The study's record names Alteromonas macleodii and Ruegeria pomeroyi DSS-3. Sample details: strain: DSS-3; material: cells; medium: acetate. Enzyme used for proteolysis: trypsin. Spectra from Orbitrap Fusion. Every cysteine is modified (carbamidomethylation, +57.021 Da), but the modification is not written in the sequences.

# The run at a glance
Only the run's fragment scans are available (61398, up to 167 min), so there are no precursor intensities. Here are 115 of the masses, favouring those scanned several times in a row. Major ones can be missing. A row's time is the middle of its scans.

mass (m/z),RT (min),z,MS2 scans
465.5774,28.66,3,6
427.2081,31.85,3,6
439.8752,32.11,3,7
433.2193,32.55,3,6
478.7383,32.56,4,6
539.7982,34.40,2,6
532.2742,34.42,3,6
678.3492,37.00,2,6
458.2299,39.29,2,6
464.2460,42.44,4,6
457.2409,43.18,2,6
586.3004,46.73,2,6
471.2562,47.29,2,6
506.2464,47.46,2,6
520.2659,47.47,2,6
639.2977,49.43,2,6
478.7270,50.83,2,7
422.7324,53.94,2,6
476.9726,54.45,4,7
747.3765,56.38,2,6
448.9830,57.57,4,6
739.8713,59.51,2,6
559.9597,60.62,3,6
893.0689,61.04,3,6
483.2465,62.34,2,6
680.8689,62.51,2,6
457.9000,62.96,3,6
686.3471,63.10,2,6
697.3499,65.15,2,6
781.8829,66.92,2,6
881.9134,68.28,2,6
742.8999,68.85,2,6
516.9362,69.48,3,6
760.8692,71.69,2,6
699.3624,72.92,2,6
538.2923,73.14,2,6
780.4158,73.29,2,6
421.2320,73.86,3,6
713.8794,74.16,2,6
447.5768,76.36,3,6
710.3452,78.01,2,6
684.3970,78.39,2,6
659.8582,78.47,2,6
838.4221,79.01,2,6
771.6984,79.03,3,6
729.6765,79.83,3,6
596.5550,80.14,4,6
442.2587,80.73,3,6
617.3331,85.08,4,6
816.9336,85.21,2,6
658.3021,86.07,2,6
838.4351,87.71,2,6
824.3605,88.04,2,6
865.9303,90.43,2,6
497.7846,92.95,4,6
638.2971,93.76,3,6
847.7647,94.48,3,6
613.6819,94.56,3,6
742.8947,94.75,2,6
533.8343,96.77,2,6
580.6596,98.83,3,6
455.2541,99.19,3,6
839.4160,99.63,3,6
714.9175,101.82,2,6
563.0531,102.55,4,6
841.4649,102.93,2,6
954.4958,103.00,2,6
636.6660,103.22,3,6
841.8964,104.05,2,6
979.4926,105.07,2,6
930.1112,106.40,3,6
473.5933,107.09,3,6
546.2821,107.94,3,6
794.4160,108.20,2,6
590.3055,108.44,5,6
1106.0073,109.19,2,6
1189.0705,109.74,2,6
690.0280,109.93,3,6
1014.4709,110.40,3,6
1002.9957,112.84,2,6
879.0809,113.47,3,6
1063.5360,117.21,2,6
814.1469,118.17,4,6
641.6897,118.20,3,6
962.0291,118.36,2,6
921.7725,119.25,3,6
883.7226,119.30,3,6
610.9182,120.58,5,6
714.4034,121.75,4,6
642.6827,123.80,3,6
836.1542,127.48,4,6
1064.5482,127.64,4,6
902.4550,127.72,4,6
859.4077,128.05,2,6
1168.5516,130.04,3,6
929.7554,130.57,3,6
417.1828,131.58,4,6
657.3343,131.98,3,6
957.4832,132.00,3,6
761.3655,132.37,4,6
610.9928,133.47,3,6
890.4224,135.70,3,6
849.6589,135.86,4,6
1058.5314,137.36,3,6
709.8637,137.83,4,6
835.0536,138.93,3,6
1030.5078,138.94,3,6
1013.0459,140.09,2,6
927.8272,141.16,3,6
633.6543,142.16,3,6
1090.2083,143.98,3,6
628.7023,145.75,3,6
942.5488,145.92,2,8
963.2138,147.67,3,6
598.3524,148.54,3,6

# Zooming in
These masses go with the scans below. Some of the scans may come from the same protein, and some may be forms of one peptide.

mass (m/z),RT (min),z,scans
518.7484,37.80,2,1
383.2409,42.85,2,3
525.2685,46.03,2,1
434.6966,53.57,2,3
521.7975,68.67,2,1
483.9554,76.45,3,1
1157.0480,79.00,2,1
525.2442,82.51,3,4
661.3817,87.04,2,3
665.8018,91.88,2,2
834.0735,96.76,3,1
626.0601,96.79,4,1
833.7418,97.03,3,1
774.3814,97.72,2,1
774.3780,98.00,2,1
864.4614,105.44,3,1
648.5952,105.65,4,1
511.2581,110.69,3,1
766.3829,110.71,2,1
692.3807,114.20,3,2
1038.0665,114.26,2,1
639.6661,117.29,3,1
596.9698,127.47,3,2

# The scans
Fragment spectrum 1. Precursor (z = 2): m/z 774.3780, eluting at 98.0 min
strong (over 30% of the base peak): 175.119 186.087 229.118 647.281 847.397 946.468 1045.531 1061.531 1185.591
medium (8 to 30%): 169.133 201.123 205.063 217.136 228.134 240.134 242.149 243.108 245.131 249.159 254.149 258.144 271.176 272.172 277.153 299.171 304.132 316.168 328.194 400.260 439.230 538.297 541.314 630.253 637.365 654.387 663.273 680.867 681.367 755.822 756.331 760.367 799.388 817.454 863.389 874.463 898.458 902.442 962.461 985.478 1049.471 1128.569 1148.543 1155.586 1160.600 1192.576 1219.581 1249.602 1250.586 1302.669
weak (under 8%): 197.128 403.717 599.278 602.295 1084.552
Top candidate: GGALGM[+15.9949]VVSLPEMDR, probability 99%
Peak assignments:
175.119  y1
186.087  b3
242.149  GAL internal
271.176  a4
299.171  b4
304.132  GM[+15.9949]V internal
439.230  b6-64
538.297  b7-64
602.295  b7
630.253  y5-17
637.365  b8-64
647.281  y5
760.367  y6
847.397  y7
946.468  y8
1045.531  y9
1128.569  y10-64
1185.591  y11-64
1192.576  y10
1249.602  y11

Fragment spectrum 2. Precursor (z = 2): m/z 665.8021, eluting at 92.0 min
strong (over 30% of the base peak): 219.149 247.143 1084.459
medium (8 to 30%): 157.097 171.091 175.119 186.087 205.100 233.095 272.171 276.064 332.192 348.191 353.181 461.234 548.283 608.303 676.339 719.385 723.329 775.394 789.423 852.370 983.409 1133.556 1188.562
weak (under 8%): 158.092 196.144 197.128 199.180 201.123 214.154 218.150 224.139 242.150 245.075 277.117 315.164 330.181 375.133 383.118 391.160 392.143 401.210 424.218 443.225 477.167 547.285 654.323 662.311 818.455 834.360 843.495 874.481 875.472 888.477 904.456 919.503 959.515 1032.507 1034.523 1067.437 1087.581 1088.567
Top candidate: FVTMEDFENAK, probability 99%
Peak assignments:
158.092  NA-28 internal
186.087  NA internal
201.123  y2-17
205.100  TM-28 internal
218.150  y2
219.149  a2
233.095  TM internal
245.075  ED internal
247.143  b2
277.117  FE internal
315.164  y3-17
330.181  b3-18
332.192  y3
348.191  b3
391.160  FEN internal
392.143  EDF internal
443.225  y4-18
461.234  y4
477.167  TMED internal
608.303  y5
723.329  y6
834.360  y7-18
852.370  y7
983.409  y8
1067.437  y9-17
1084.459  y9
Likely co-fragmented peptide: QLQALIDEATAR (2+), giving y1 175.119, b2 242.150, y5 547.285, y6 662.311, y7 775.394, y8 888.477, y9 959.515

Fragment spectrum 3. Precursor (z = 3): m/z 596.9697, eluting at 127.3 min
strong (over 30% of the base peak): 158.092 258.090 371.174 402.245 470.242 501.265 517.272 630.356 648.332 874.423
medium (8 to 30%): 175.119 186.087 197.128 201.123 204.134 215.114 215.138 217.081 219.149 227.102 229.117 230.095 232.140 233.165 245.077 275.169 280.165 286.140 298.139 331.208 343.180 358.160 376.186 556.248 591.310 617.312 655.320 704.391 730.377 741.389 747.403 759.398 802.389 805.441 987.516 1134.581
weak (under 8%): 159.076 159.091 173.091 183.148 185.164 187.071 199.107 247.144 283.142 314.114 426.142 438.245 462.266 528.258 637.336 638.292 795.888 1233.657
Top candidate: NAPCIVFIDEIDAVGR, probability 99%
Peak assignments:
158.092  a2
159.076  DA-28 internal
175.119  y1
186.087  b2
187.071  DA internal
201.123  ID-28 internal
215.114  y2-17
217.081  DE-28 internal
219.149  VF-28 internal
229.117  ID internal
230.095  PC-28 internal
232.140  y2
245.077  DE internal
247.144  VF internal
258.090  PC internal
283.142  b3
286.140  DAV internal
331.208  y3
358.160  IDE internal
371.174  PCI internal
376.186  FID internal
402.245  y4
426.142  b4-17
470.242  PCIV internal
517.272  y5
528.258  a5
556.248  b5
617.312  PCIVF internal
630.356  y6
638.292  b6-17
655.320  b6
741.389  y7-18
759.398  y7
802.389  b7
874.423  y8
987.516  y9
1134.581  y10
1233.657  y11
Likely co-fragmented peptide: TTTFYSVAGLVFPEAGK (3+), giving y2 204.134, y3 275.169, y5 501.265, y6 648.332, y7 747.403

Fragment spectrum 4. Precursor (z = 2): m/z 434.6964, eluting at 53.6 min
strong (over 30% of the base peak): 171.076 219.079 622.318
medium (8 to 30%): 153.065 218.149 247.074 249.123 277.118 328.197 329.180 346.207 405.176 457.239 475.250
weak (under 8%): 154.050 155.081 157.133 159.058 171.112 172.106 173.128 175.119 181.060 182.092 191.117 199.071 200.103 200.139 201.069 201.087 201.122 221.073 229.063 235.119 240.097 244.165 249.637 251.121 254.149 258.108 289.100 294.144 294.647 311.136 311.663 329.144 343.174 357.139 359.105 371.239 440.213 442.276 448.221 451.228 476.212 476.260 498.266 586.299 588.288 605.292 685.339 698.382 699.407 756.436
Top candidate: DMFEQAK, probability 99%
Peak assignments:
172.106  QA-28 internal
200.103  QA internal
200.139  y2-18
201.122  y2-17
218.149  y2
219.079  a2
229.063  b2-18
240.097  EQ-18 internal
247.074  b2
249.123  FE-28 internal
258.108  EQ internal
277.118  FE internal
311.136  EQA-18 internal
311.663  y5^2
328.197  y3-18
329.144  EQA internal
329.180  y3-17
346.207  y3
405.176  FEQ internal
457.239  y4-18
475.250  y4
476.212  FEQA internal
605.292  y5-17
622.318  y5

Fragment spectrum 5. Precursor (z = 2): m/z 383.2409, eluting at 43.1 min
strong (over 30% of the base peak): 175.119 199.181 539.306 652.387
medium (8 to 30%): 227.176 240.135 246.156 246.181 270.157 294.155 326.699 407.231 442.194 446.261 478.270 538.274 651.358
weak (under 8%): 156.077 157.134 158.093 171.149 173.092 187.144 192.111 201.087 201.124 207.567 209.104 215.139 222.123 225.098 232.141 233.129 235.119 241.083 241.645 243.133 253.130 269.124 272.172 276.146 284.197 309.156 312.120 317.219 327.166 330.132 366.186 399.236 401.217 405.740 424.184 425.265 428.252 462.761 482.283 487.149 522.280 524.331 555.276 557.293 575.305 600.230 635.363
Top candidate: ILGVHAR, probability 95%
Peak assignments:
158.093  y1-17
175.119  y1
199.181  a2
209.104  HA internal
227.176  b2
241.645  y4^2
246.156  y2
270.157  y5^2
284.197  b3
294.155  GVH internal
326.699  y6^2
366.186  y3-17
482.283  y4
522.280  y5-17
539.306  y5
635.363  y6-17
652.387  y6

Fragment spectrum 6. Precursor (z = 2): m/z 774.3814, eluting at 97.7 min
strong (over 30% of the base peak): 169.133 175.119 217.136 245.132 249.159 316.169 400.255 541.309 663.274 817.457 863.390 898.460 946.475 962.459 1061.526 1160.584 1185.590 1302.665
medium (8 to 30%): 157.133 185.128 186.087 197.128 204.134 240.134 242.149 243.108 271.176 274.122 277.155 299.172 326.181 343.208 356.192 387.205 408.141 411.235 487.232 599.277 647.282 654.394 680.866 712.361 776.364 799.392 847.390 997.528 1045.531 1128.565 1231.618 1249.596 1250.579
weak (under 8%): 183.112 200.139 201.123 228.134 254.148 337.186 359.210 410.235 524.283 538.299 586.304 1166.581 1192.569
Same precursor as scan 1 and at about the same time. A modification may sit on another residue here, which would move the fragments between the two sites. The peaks in common include scan 1's b3, b4, y1, y10 and y11.
Top candidate: GGALGMVVSLPEM[+15.9949]DR, probability 99%
Peak assignments:
175.119  y1
186.087  b3
242.149  GAL internal
271.176  a4
299.172  b4
356.192  b5
387.205  GMVV internal
487.232  b6
586.304  b7
599.277  y5-64
663.274  y5
712.361  y6-64
776.364  y6
799.392  y7-64
863.390  y7
898.460  y8-64
962.459  y8
997.528  y9-64
1061.526  y9
1128.565  y10-64
1185.590  y11-64
1192.569  y10
1249.596  y11

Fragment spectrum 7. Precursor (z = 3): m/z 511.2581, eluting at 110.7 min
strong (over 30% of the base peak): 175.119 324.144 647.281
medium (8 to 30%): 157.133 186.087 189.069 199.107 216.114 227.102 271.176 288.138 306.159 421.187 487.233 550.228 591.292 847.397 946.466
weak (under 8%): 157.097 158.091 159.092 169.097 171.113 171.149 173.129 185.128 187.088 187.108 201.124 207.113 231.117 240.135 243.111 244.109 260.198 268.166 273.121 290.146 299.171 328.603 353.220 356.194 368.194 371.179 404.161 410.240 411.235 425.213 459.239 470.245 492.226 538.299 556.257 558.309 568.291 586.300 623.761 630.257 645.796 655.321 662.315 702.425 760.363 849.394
Compared with scan 1, this peptide measures about 15.99 Da lighter. Recurring here: that scan's b3, b4, y1, y5, y6, y7 and y8. Shifted by that mass: that scan's b7 to 586.300.
Top candidate: GGALGMVVSLPEMDR, probability 99%
Peak assignments:
157.133  AL-28 internal
158.091  a3
169.097  VS-18 internal
171.113  LG internal
173.129  SL-28 internal
175.119  y1
185.128  AL internal
186.087  b3
187.108  VS internal
189.069  GM internal
199.107  PE-28 internal
201.124  SL internal
227.102  PE internal
231.117  MV internal
271.176  a4
273.121  y2-17
288.138  GMV internal
290.146  y2
299.171  b4
324.144  y5^2
356.194  b5
404.161  y3-17
421.187  y3
459.239  a6
487.233  b6
550.228  y4
558.309  a7
568.291  b7-18
586.300  b7
630.257  y5-17
647.281  y5
760.363  y6
847.397  y7
946.466  y8

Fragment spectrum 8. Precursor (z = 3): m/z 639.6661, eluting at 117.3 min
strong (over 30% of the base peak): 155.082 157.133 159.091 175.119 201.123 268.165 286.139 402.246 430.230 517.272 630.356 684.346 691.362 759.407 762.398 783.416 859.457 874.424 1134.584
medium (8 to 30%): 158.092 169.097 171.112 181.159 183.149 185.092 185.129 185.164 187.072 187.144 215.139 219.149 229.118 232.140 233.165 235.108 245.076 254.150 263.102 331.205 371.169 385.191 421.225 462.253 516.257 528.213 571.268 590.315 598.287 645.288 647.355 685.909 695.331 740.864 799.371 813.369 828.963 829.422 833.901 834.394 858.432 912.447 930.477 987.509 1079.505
Relative to scan 3, this peptide measures about 128.09 Da heavier. Shared peaks include scan 3's y3, y4, y5, y6, y7, y8, y9 and y10. Shifted by that mass: that scan's b5 to 684.346 (b6 here), b6 to 783.416 (b7 here), b7 to 930.477 (b8 here).
Top candidate: KNAPCIVFIDEIDAVGR, probability 99%
Peak assignments:
158.092  y1-17
175.119  y1
232.140  y2
286.139  b5^2
331.205  y3
402.246  y4
517.272  y5
571.268  b5
630.356  y6
684.346  b6
759.407  y7
783.416  b7
829.422  y15-17^2
874.424  y8
930.477  b8
987.509  y9
1134.584  y10

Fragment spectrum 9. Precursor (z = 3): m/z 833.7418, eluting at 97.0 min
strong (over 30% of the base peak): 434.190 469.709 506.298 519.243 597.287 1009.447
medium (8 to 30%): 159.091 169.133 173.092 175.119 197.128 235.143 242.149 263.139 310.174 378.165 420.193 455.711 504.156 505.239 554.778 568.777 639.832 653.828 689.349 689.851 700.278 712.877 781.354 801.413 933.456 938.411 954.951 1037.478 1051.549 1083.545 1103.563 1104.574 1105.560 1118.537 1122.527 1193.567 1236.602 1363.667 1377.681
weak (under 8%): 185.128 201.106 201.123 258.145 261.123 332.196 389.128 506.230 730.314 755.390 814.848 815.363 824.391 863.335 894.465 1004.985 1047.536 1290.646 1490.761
Top candidate: TAYHEAGHAVVGLALPMCDPVYK, probability 99%
Peak assignments:
169.133  PV-28 internal
173.092  b2
185.128  LA internal
197.128  PV internal
235.143  VY-28 internal
242.149  GLA internal
263.139  VY internal
310.174  y2
389.128  PMC internal
434.190  b8^2
469.709  b9^2
504.156  PMCD internal
506.298  y4
519.243  b10^2
568.777  b11^2
597.287  b12^2
653.828  b13^2
689.349  b14^2
689.851  b14^2 iso1
700.278  PMCDPV internal
730.314  b7
781.354  y6
938.411  b9
1009.447  y8
1037.478  b10
1118.537  b11-18
1122.527  y9
1193.567  b12
1363.667  y12
1377.681  b14
1490.761  b15

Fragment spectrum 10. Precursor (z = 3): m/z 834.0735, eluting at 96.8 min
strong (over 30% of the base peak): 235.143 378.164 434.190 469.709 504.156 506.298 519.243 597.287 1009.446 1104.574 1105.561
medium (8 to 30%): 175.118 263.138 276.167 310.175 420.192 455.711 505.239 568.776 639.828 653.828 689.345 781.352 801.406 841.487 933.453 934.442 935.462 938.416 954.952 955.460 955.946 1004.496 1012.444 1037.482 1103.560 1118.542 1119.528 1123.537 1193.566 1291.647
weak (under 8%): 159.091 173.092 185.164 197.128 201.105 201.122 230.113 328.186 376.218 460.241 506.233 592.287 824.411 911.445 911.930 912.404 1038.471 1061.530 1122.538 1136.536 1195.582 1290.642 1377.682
Top candidate: TAYHEAGHAVVGLALPMCDPVYK at M+1, probability 99%
Peak assignments:
173.092  b2
197.128  PV internal
235.143  VY-28 internal
263.138  VY internal
310.175  y2
434.190  b8^2
469.709  b9^2
504.156  PMCD internal
506.298  y4
519.243  b10^2
568.776  b11^2
597.287  b12^2
653.828  b13^2
689.345  b14^2
781.352  y6
938.416  b9
1009.446  y8
1037.482  b10
1118.542  b11-18
1122.538  y9
1123.537  y9 iso1
1136.536  b11
1193.566  b12
1377.682  b14

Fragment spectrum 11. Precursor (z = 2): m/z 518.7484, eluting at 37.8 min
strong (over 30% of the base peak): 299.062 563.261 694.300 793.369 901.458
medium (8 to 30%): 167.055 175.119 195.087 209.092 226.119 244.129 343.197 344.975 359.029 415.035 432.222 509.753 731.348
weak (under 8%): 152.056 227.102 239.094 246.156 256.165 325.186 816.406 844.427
Top candidate: DKVMMGAER, probability 99%
Peak assignments:
175.119  y1
226.119  b2-18
227.102  b2-17
244.129  b2
325.186  b3-18
343.197  b3
432.222  y4
563.261  y5
694.300  y6
793.369  y7

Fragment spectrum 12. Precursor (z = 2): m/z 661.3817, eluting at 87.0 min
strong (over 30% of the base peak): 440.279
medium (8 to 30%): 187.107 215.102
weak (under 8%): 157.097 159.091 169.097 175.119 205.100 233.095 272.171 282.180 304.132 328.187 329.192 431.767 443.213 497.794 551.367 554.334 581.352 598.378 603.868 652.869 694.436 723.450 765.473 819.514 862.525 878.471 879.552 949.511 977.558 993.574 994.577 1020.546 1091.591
Top candidate: DVLDPALLRPGR, probability 99%
Peak assignments:
169.097  PA internal
175.119  y1
187.107  a2
215.102  b2
282.180  PAL internal
328.187  b3
329.192  y3
431.767  y8-17^2
440.279  y8^2
443.213  b4
497.794  y9^2
551.367  PALLR internal
554.334  y10^2
581.352  y5-17
598.378  y5
603.868  y11^2
652.869  parent-17^2
694.436  y6-17
765.473  y7-17
862.525  y8-17
879.552  y8
977.558  y9-17
993.574  b9
994.577  y9

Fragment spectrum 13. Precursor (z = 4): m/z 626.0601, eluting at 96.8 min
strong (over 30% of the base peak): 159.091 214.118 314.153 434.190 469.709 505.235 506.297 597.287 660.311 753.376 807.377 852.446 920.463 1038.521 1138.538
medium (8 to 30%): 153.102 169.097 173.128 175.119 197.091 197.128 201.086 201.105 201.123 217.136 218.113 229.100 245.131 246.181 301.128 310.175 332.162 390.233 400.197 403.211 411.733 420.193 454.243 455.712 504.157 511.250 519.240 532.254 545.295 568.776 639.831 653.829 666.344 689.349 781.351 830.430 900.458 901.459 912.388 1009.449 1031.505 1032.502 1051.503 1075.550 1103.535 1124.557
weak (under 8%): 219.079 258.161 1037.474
Top candidate: TAYHEAGHAVVGLALPMCDPVYK at M+2, probability 99%
Peak assignments:
310.175  y2
434.190  b8^2
469.709  b9^2
504.157  PMCD internal
506.297  y4
519.240  b10^2
568.776  b11^2
597.287  b12^2
653.829  b13^2
689.349  b14^2
781.351  y6
912.388  y7
1009.449  y8
1037.474  b10

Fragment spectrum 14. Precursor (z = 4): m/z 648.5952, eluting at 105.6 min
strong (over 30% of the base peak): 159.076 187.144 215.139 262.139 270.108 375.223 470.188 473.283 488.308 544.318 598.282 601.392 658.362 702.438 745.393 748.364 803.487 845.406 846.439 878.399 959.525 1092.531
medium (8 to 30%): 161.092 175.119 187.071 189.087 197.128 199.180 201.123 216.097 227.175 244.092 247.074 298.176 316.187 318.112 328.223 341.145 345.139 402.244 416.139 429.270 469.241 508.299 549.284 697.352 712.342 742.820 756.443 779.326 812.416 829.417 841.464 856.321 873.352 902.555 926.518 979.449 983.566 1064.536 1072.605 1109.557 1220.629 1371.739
Top candidate: TSDGRDFVTIKPGDAEVTTLLIDK, probability 99%
Peak assignments:
161.092  a2
189.087  b2
244.092  GDA internal
262.139  y2
270.108  PGD internal
298.176  TTL-18 internal
316.187  TTL internal
328.223  TLL internal
341.145  PGDA internal
375.223  y3
402.244  y7^2
429.270  TTLL internal
470.188  PGDAE internal
488.308  y4
601.392  y5
702.438  y6
779.326  b7
803.487  y7
845.406  b16^2
878.399  b8
902.555  y8
979.449  b9
1064.536  a10
1092.531  b10
1220.629  b11
1371.739  y13
Likely co-fragmented peptide: DANDLTNELLTSNAANLR (3+), giving y1 175.119, b2 187.071, b4 416.139, y4 473.283, y5 544.318, y6 658.362, y7 745.393, y8 846.439, b8 873.352, y9 959.525, y10 1072.605

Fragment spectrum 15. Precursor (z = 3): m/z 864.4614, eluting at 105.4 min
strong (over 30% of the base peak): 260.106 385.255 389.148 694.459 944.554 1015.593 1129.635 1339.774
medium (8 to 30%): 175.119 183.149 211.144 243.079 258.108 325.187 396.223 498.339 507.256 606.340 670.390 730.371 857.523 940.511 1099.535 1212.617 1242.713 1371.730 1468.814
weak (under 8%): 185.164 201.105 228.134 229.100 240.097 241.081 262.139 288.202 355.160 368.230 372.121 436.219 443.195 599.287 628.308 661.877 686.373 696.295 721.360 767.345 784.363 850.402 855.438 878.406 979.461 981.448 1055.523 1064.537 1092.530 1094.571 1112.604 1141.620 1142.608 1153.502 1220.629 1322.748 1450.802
The same neutral mass as scan 14, at another charge and at about the same time. The peaks in common include scan 14's b8, b9, b10, b11, y2 and y13.
Top candidate: TSDGRDFVTIKPGDAEVTTLLIDK, probability 60%; else another sequence or form, probability 40%
Peak assignments:
262.139  y2
686.373  y13^2
878.406  b8
979.461  b9
1064.537  a10
1092.530  b10
1220.629  b11
1371.730  y13
Likely co-fragmented peptide: VIDGFM[+15.9949]AQTGDVANGDMEDGFNIR (3+), giving y1 175.119, y2 288.202, y5 606.340, y6 721.360, y7 850.402, y8 981.448, y10 1153.502

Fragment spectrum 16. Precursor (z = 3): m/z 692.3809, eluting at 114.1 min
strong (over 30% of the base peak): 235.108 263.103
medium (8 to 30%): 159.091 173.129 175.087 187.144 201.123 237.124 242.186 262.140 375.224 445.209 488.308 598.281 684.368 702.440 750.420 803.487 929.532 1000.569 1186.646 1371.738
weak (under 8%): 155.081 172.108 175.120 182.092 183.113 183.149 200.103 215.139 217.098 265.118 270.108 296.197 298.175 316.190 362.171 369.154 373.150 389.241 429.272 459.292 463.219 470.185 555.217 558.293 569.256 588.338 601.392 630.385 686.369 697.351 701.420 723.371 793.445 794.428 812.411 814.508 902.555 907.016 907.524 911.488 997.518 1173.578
Relative to scan 14, the neutral mass is about 516.23 Da lighter. Shared peaks include that scan's y2, y3, y4, y5, y6, y7, y8 and y13. Moved by the same mass: scan 14's b7 to 263.103 (b2 here), b8 to 362.171 (b3 here), b9 to 463.219 (b4 here).
Top candidate: DFVTIKPGDAEVTTLLIDK, probability 99%
Peak assignments:
155.081  PG internal
173.129  VT-28 internal
183.113  VT-18 internal
187.144  TI-28 internal
201.123  VT internal
215.139  TI internal
235.108  a2
242.186  IK internal
262.140  y2
263.103  b2
270.108  PGD internal
362.171  b3
375.224  y3
429.272  TTLL internal
445.209  b4-18
463.219  b4
470.185  PGDAE internal
488.308  y4
558.293  b5-18
569.256  PGDAEV internal
601.392  y5
686.369  y13^2
702.440  y6
750.420  y14^2
803.487  y7
902.555  y8
907.016  y17^2
907.524  y17^2 iso1
1173.578  b11
1371.738  y13

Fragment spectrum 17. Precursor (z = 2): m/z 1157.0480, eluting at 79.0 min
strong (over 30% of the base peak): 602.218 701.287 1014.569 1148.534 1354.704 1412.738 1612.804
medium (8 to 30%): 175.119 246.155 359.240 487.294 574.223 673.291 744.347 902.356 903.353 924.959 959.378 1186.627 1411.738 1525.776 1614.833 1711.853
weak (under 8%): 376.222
Top candidate: YGEDHVSNGPAGDIQQASQLAR, probability 99%
Peak assignments:
175.119  y1
246.155  y2
359.240  y3
487.294  y4
574.223  a5
602.218  b5
673.291  a6
701.287  b6
902.356  b8
903.353  b8 iso1
924.959  y18^2
959.378  b9
1014.569  y9
1148.534  parent-17^2
1186.627  y11
1354.704  y13
1411.738  y14
1412.738  y14 iso1
1525.776  y15
1612.804  y16
1711.853  y17

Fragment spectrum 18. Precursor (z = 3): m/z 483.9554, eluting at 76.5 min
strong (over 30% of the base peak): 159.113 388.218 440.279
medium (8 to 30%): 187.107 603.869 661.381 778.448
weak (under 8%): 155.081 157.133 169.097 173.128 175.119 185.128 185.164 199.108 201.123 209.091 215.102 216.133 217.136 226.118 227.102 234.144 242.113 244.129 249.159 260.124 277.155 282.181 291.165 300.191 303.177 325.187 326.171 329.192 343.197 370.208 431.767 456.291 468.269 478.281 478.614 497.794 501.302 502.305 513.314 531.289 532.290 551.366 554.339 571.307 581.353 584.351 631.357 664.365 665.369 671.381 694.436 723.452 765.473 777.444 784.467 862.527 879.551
Against scan 12, this peptide measures about 128.10 Da heavier. Shared peaks include scan 12's y1, y3, y8, y8^2, y9^2, y10^2 and y11^2. Shifted by that mass: scan 12's b2 to 343.197 (b3 here), b4 to 571.307 (b5 here).
Top candidate: KDVLDPALLRPGR, probability 99%
Peak assignments:
155.081  PG internal
169.097  PA internal
175.119  y1
187.107  DV-28 internal
215.102  DV internal
216.133  a2
226.118  b2-18
227.102  b2-17
244.129  b2
277.155  b5-18^2
282.181  PAL internal
325.187  b3-18
326.171  b3-17
329.192  y3
343.197  b3
431.767  y8-17^2
440.279  y8^2
468.269  y4-17
478.281  parent-17^3
478.614  parent-17^3 iso1
497.794  y9^2
551.366  PALLR internal
554.339  y10^2
571.307  b5
581.353  y5-17
603.869  y11^2
661.381  y12^2
694.436  y6-17
765.473  y7-17
862.527  y8-17
879.551  y8
Likely co-fragmented peptide: AILSAGPLAR (2+), giving b2 185.128, y4 456.291, y5 513.314, y6 584.351, y7 671.381, y8 784.467

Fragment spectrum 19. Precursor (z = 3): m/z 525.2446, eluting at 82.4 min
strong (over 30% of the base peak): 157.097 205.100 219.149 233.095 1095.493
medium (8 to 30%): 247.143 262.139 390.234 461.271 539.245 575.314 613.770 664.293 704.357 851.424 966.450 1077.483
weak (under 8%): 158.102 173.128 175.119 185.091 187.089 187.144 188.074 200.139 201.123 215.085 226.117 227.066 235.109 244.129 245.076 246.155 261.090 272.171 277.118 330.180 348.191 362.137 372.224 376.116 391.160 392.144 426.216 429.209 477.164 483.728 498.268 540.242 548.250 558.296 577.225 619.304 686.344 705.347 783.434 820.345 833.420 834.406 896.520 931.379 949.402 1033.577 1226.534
Against scan 2, the neutral mass is about 243.12 Da heavier. Recurring here: that scan's b2 and b3. Moved by the same mass: scan 2's y2 to 461.271 (y4 here), y3 to 575.314 (y5 here), y4 to 704.357 (y6 here), y5 to 851.424 (y7 here), y6 to 966.450 (y8 here).
Top candidate: FVTMEDFENAKDK, probability 99%
Peak assignments:
173.128  VT-28 internal
200.139  AK internal
201.123  VT internal
205.100  TM-28 internal
215.085  TM-18 internal
219.149  a2
227.066  ED-18 internal
233.095  TM internal
244.129  y2-18
245.076  ED internal
247.143  b2
261.090  ME internal
262.139  y2
277.118  FE internal
330.180  b3-18
348.191  b3
362.137  TME internal
372.224  y3-18
376.116  MED internal
390.234  y3
391.160  FEN internal
392.144  EDF internal
426.216  y7^2
429.209  NAKD internal
461.271  y4
477.164  TMED internal
483.728  y8^2
539.245  y9-18^2
548.250  y9^2
575.314  y5
613.770  y10^2
664.293  y11^2
686.344  y6-18
704.357  y6
833.420  y7-18
851.424  y7
966.450  y8
1077.483  y9-18
1095.493  y9
1226.534  y10
Likely co-fragmented peptide: VSSAVVHLTALPEPR (3+), giving y1 175.119, y2 272.171, y4 498.268, y7 783.434, y8 896.520, y9 1033.577

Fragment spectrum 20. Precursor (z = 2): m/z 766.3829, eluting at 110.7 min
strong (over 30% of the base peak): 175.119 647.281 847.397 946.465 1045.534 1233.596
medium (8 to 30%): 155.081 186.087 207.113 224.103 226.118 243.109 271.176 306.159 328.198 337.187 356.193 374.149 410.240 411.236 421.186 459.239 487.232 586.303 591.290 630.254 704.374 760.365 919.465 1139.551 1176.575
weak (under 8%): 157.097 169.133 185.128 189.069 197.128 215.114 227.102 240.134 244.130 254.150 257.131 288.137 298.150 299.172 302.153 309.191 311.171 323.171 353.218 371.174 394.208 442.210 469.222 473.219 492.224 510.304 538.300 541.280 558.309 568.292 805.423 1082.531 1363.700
The same neutral mass as scan 7, at another charge and at about the same time. The peaks in common include scan 7's b6, b7, y1, y3, y5, y6, y7 and y8.
Top candidate: GGALGMVVSLPEMDR, probability 99%
Peak assignments:
175.119  y1
185.128  AL internal
186.087  b3
189.069  GM internal
227.102  PE internal
271.176  a4
288.137  GMV internal
299.172  b4
302.153  LGM internal
328.198  a5
356.193  b5
421.186  y3
459.239  a6
469.222  b6-18
487.232  b6
558.309  a7
568.292  b7-18
586.303  b7
630.254  y5-17
647.281  y5
760.365  y6
847.397  y7
946.465  y8
1045.534  y9
1176.575  y10
1233.596  y11

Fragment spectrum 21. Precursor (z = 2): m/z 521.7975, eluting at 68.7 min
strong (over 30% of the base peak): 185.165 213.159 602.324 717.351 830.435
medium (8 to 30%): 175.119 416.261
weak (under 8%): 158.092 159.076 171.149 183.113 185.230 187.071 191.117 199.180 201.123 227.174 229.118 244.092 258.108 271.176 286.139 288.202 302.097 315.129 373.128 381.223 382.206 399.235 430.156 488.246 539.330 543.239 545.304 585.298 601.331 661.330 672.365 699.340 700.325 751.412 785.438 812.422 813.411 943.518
Top candidate: VILDGEQIR, probability 99%
Peak assignments:
158.092  y1-17
159.076  GE-28 internal
175.119  y1
185.165  a2
187.071  GE internal
199.180  IL-28 internal
201.123  LD-28 internal
213.159  b2
227.174  IL internal
229.118  LD internal
258.108  EQ internal
271.176  y2-17
286.139  LDG internal
288.202  y2
302.097  DGE internal
315.129  GEQ internal
399.235  y3-17
416.261  y3
430.156  DGEQ internal
545.304  y4
585.298  y5-17
602.324  y5
699.340  y6-18
700.325  y6-17
717.351  y6
812.422  y7-18
813.411  y7-17
830.435  y7
943.518  y8

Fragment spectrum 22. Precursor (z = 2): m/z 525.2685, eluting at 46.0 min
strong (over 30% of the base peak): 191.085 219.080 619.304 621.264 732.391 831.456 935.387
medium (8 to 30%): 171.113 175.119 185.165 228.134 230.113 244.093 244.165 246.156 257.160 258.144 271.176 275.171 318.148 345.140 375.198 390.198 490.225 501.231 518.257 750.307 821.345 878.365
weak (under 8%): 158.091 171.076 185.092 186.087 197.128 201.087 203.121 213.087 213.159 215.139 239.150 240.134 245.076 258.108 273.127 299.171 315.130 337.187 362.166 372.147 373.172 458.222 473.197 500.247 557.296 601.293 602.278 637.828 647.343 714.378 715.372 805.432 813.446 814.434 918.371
Top candidate: SMVLTQDQK, probability 99%
Peak assignments:
185.165  VL-28 internal
191.085  a2
197.128  LT-18 internal
213.159  VL internal
215.139  LT internal
219.080  b2
230.113  TQ internal
244.093  QD internal
257.160  y2-18
258.144  y2-17
275.171  y2
318.148  b3
345.140  TQD internal
373.172  y3-17
390.198  y3
458.222  LTQD internal
473.197  TQDQ internal
500.247  y4-18
501.231  y4-17
518.257  y4
601.293  y5-18
602.278  y5-17
619.304  y5
714.378  y6-18
732.391  y6
813.446  y7-18
814.434  y7-17
831.456  y7
Likely co-fragmented peptide: LGGAEMDEAR (2+), giving b2 171.113, y1 175.119, b3 228.134, y2 246.156, b4 299.171, y3 375.198, y4 490.225, y5 621.264, y6 750.307, y7 821.345, y8 878.365, y9 935.387

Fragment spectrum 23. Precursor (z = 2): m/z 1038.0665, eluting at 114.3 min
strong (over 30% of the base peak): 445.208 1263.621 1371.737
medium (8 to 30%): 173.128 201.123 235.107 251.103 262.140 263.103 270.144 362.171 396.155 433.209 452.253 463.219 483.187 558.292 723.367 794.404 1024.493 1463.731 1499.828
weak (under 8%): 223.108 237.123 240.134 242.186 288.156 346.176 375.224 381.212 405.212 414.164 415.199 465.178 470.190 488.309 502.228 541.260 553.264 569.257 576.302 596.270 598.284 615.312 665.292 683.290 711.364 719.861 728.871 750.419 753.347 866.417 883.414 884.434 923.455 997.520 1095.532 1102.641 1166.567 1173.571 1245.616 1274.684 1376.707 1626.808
The same neutral mass as scan 16, at another charge and at about the same time. Recurring here: that scan's b3, b4, b11, y2, y3, y4, y13 and y14^2.
Top candidate: DFVTIKPGDAEVTTLLIDK, probability 99%
Peak assignments:
235.107  a2
262.140  y2
263.103  b2
362.171  b3
375.224  y3
445.208  b4-18
463.219  b4
470.190  PGDAE internal
488.309  y4
558.292  b5-18
569.257  PGDAEV internal
576.302  b5
728.871  b14-18^2
750.419  y14^2
1102.641  y10
1173.571  b11
1274.684  y12
1371.737  y13
1499.828  y14
Likely co-fragmented peptide: SISYYSIPAATEAGLGDFSK (2+), giving b2 201.123, b3 288.156, y3 381.212, y5 553.264, y7 723.367, y8 794.404, y10 1024.493, y11 1095.532, y12 1166.567, y13 1263.621, y14 1376.707, y15 1463.731, y16 1626.808

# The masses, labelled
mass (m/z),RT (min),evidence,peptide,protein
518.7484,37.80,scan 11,DKVMMGAER,ftsH
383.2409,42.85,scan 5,ILGVHAR,ftsH
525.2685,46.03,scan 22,SMVLTQDQK,ftsH
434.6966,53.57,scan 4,DMFEQAK,ftsH
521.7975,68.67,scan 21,VILDGEQIR,ftsH
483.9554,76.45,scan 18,KDVLDPALLRPGR,ftsH
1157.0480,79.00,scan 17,YGEDHVSNGPAGDIQQASQLAR,ftsH
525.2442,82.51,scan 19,FVTMEDFENAKDK,ftsH
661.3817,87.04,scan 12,DVLDPALLRPGR,ftsH
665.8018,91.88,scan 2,FVTMEDFENAK,ftsH
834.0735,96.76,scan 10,TAYHEAGHAVVGLALPMCDPVYK at M+1,ftsH
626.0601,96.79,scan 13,TAYHEAGHAVVGLALPMCDPVYK at M+2,ftsH
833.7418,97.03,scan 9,TAYHEAGHAVVGLALPMCDPVYK,ftsH
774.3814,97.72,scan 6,GGALGMVVSLPEM[+15.9949]DR,ftsH
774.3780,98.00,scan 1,GGALGM[+15.9949]VVSLPEMDR,ftsH
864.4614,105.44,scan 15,TSDGRDFVTIKPGDAEVTTLLIDK (uncertain),"ftsH, if the peptide is right"
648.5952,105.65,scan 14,TSDGRDFVTIKPGDAEVTTLLIDK,ftsH
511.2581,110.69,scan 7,GGALGMVVSLPEMDR,ftsH
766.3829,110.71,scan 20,GGALGMVVSLPEMDR,ftsH
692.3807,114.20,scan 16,DFVTIKPGDAEVTTLLIDK,ftsH
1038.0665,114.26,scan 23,DFVTIKPGDAEVTTLLIDK,ftsH
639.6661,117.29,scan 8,KNAPCIVFIDEIDAVGR,ftsH
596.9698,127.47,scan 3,NAPCIVFIDEIDAVGR,ftsH

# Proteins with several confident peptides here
- Scans 1, 2, 3, 4, 5, 6, 7, 8, 9, 10, 11, 12, 13, 14, 16, 17, 18, 19, 20, 21, 22 and 23: 16 peptides of ATP-dependent zinc metalloprotease FtsH (ftsH, Q5LNU8). These scans cover residues 55-63, 66-89, 239-262, 304-316, 334-340, 383-402, 404-412, 415-437, 444-458 and 484-505 of its 639 residues. Scan 15 may belong here too.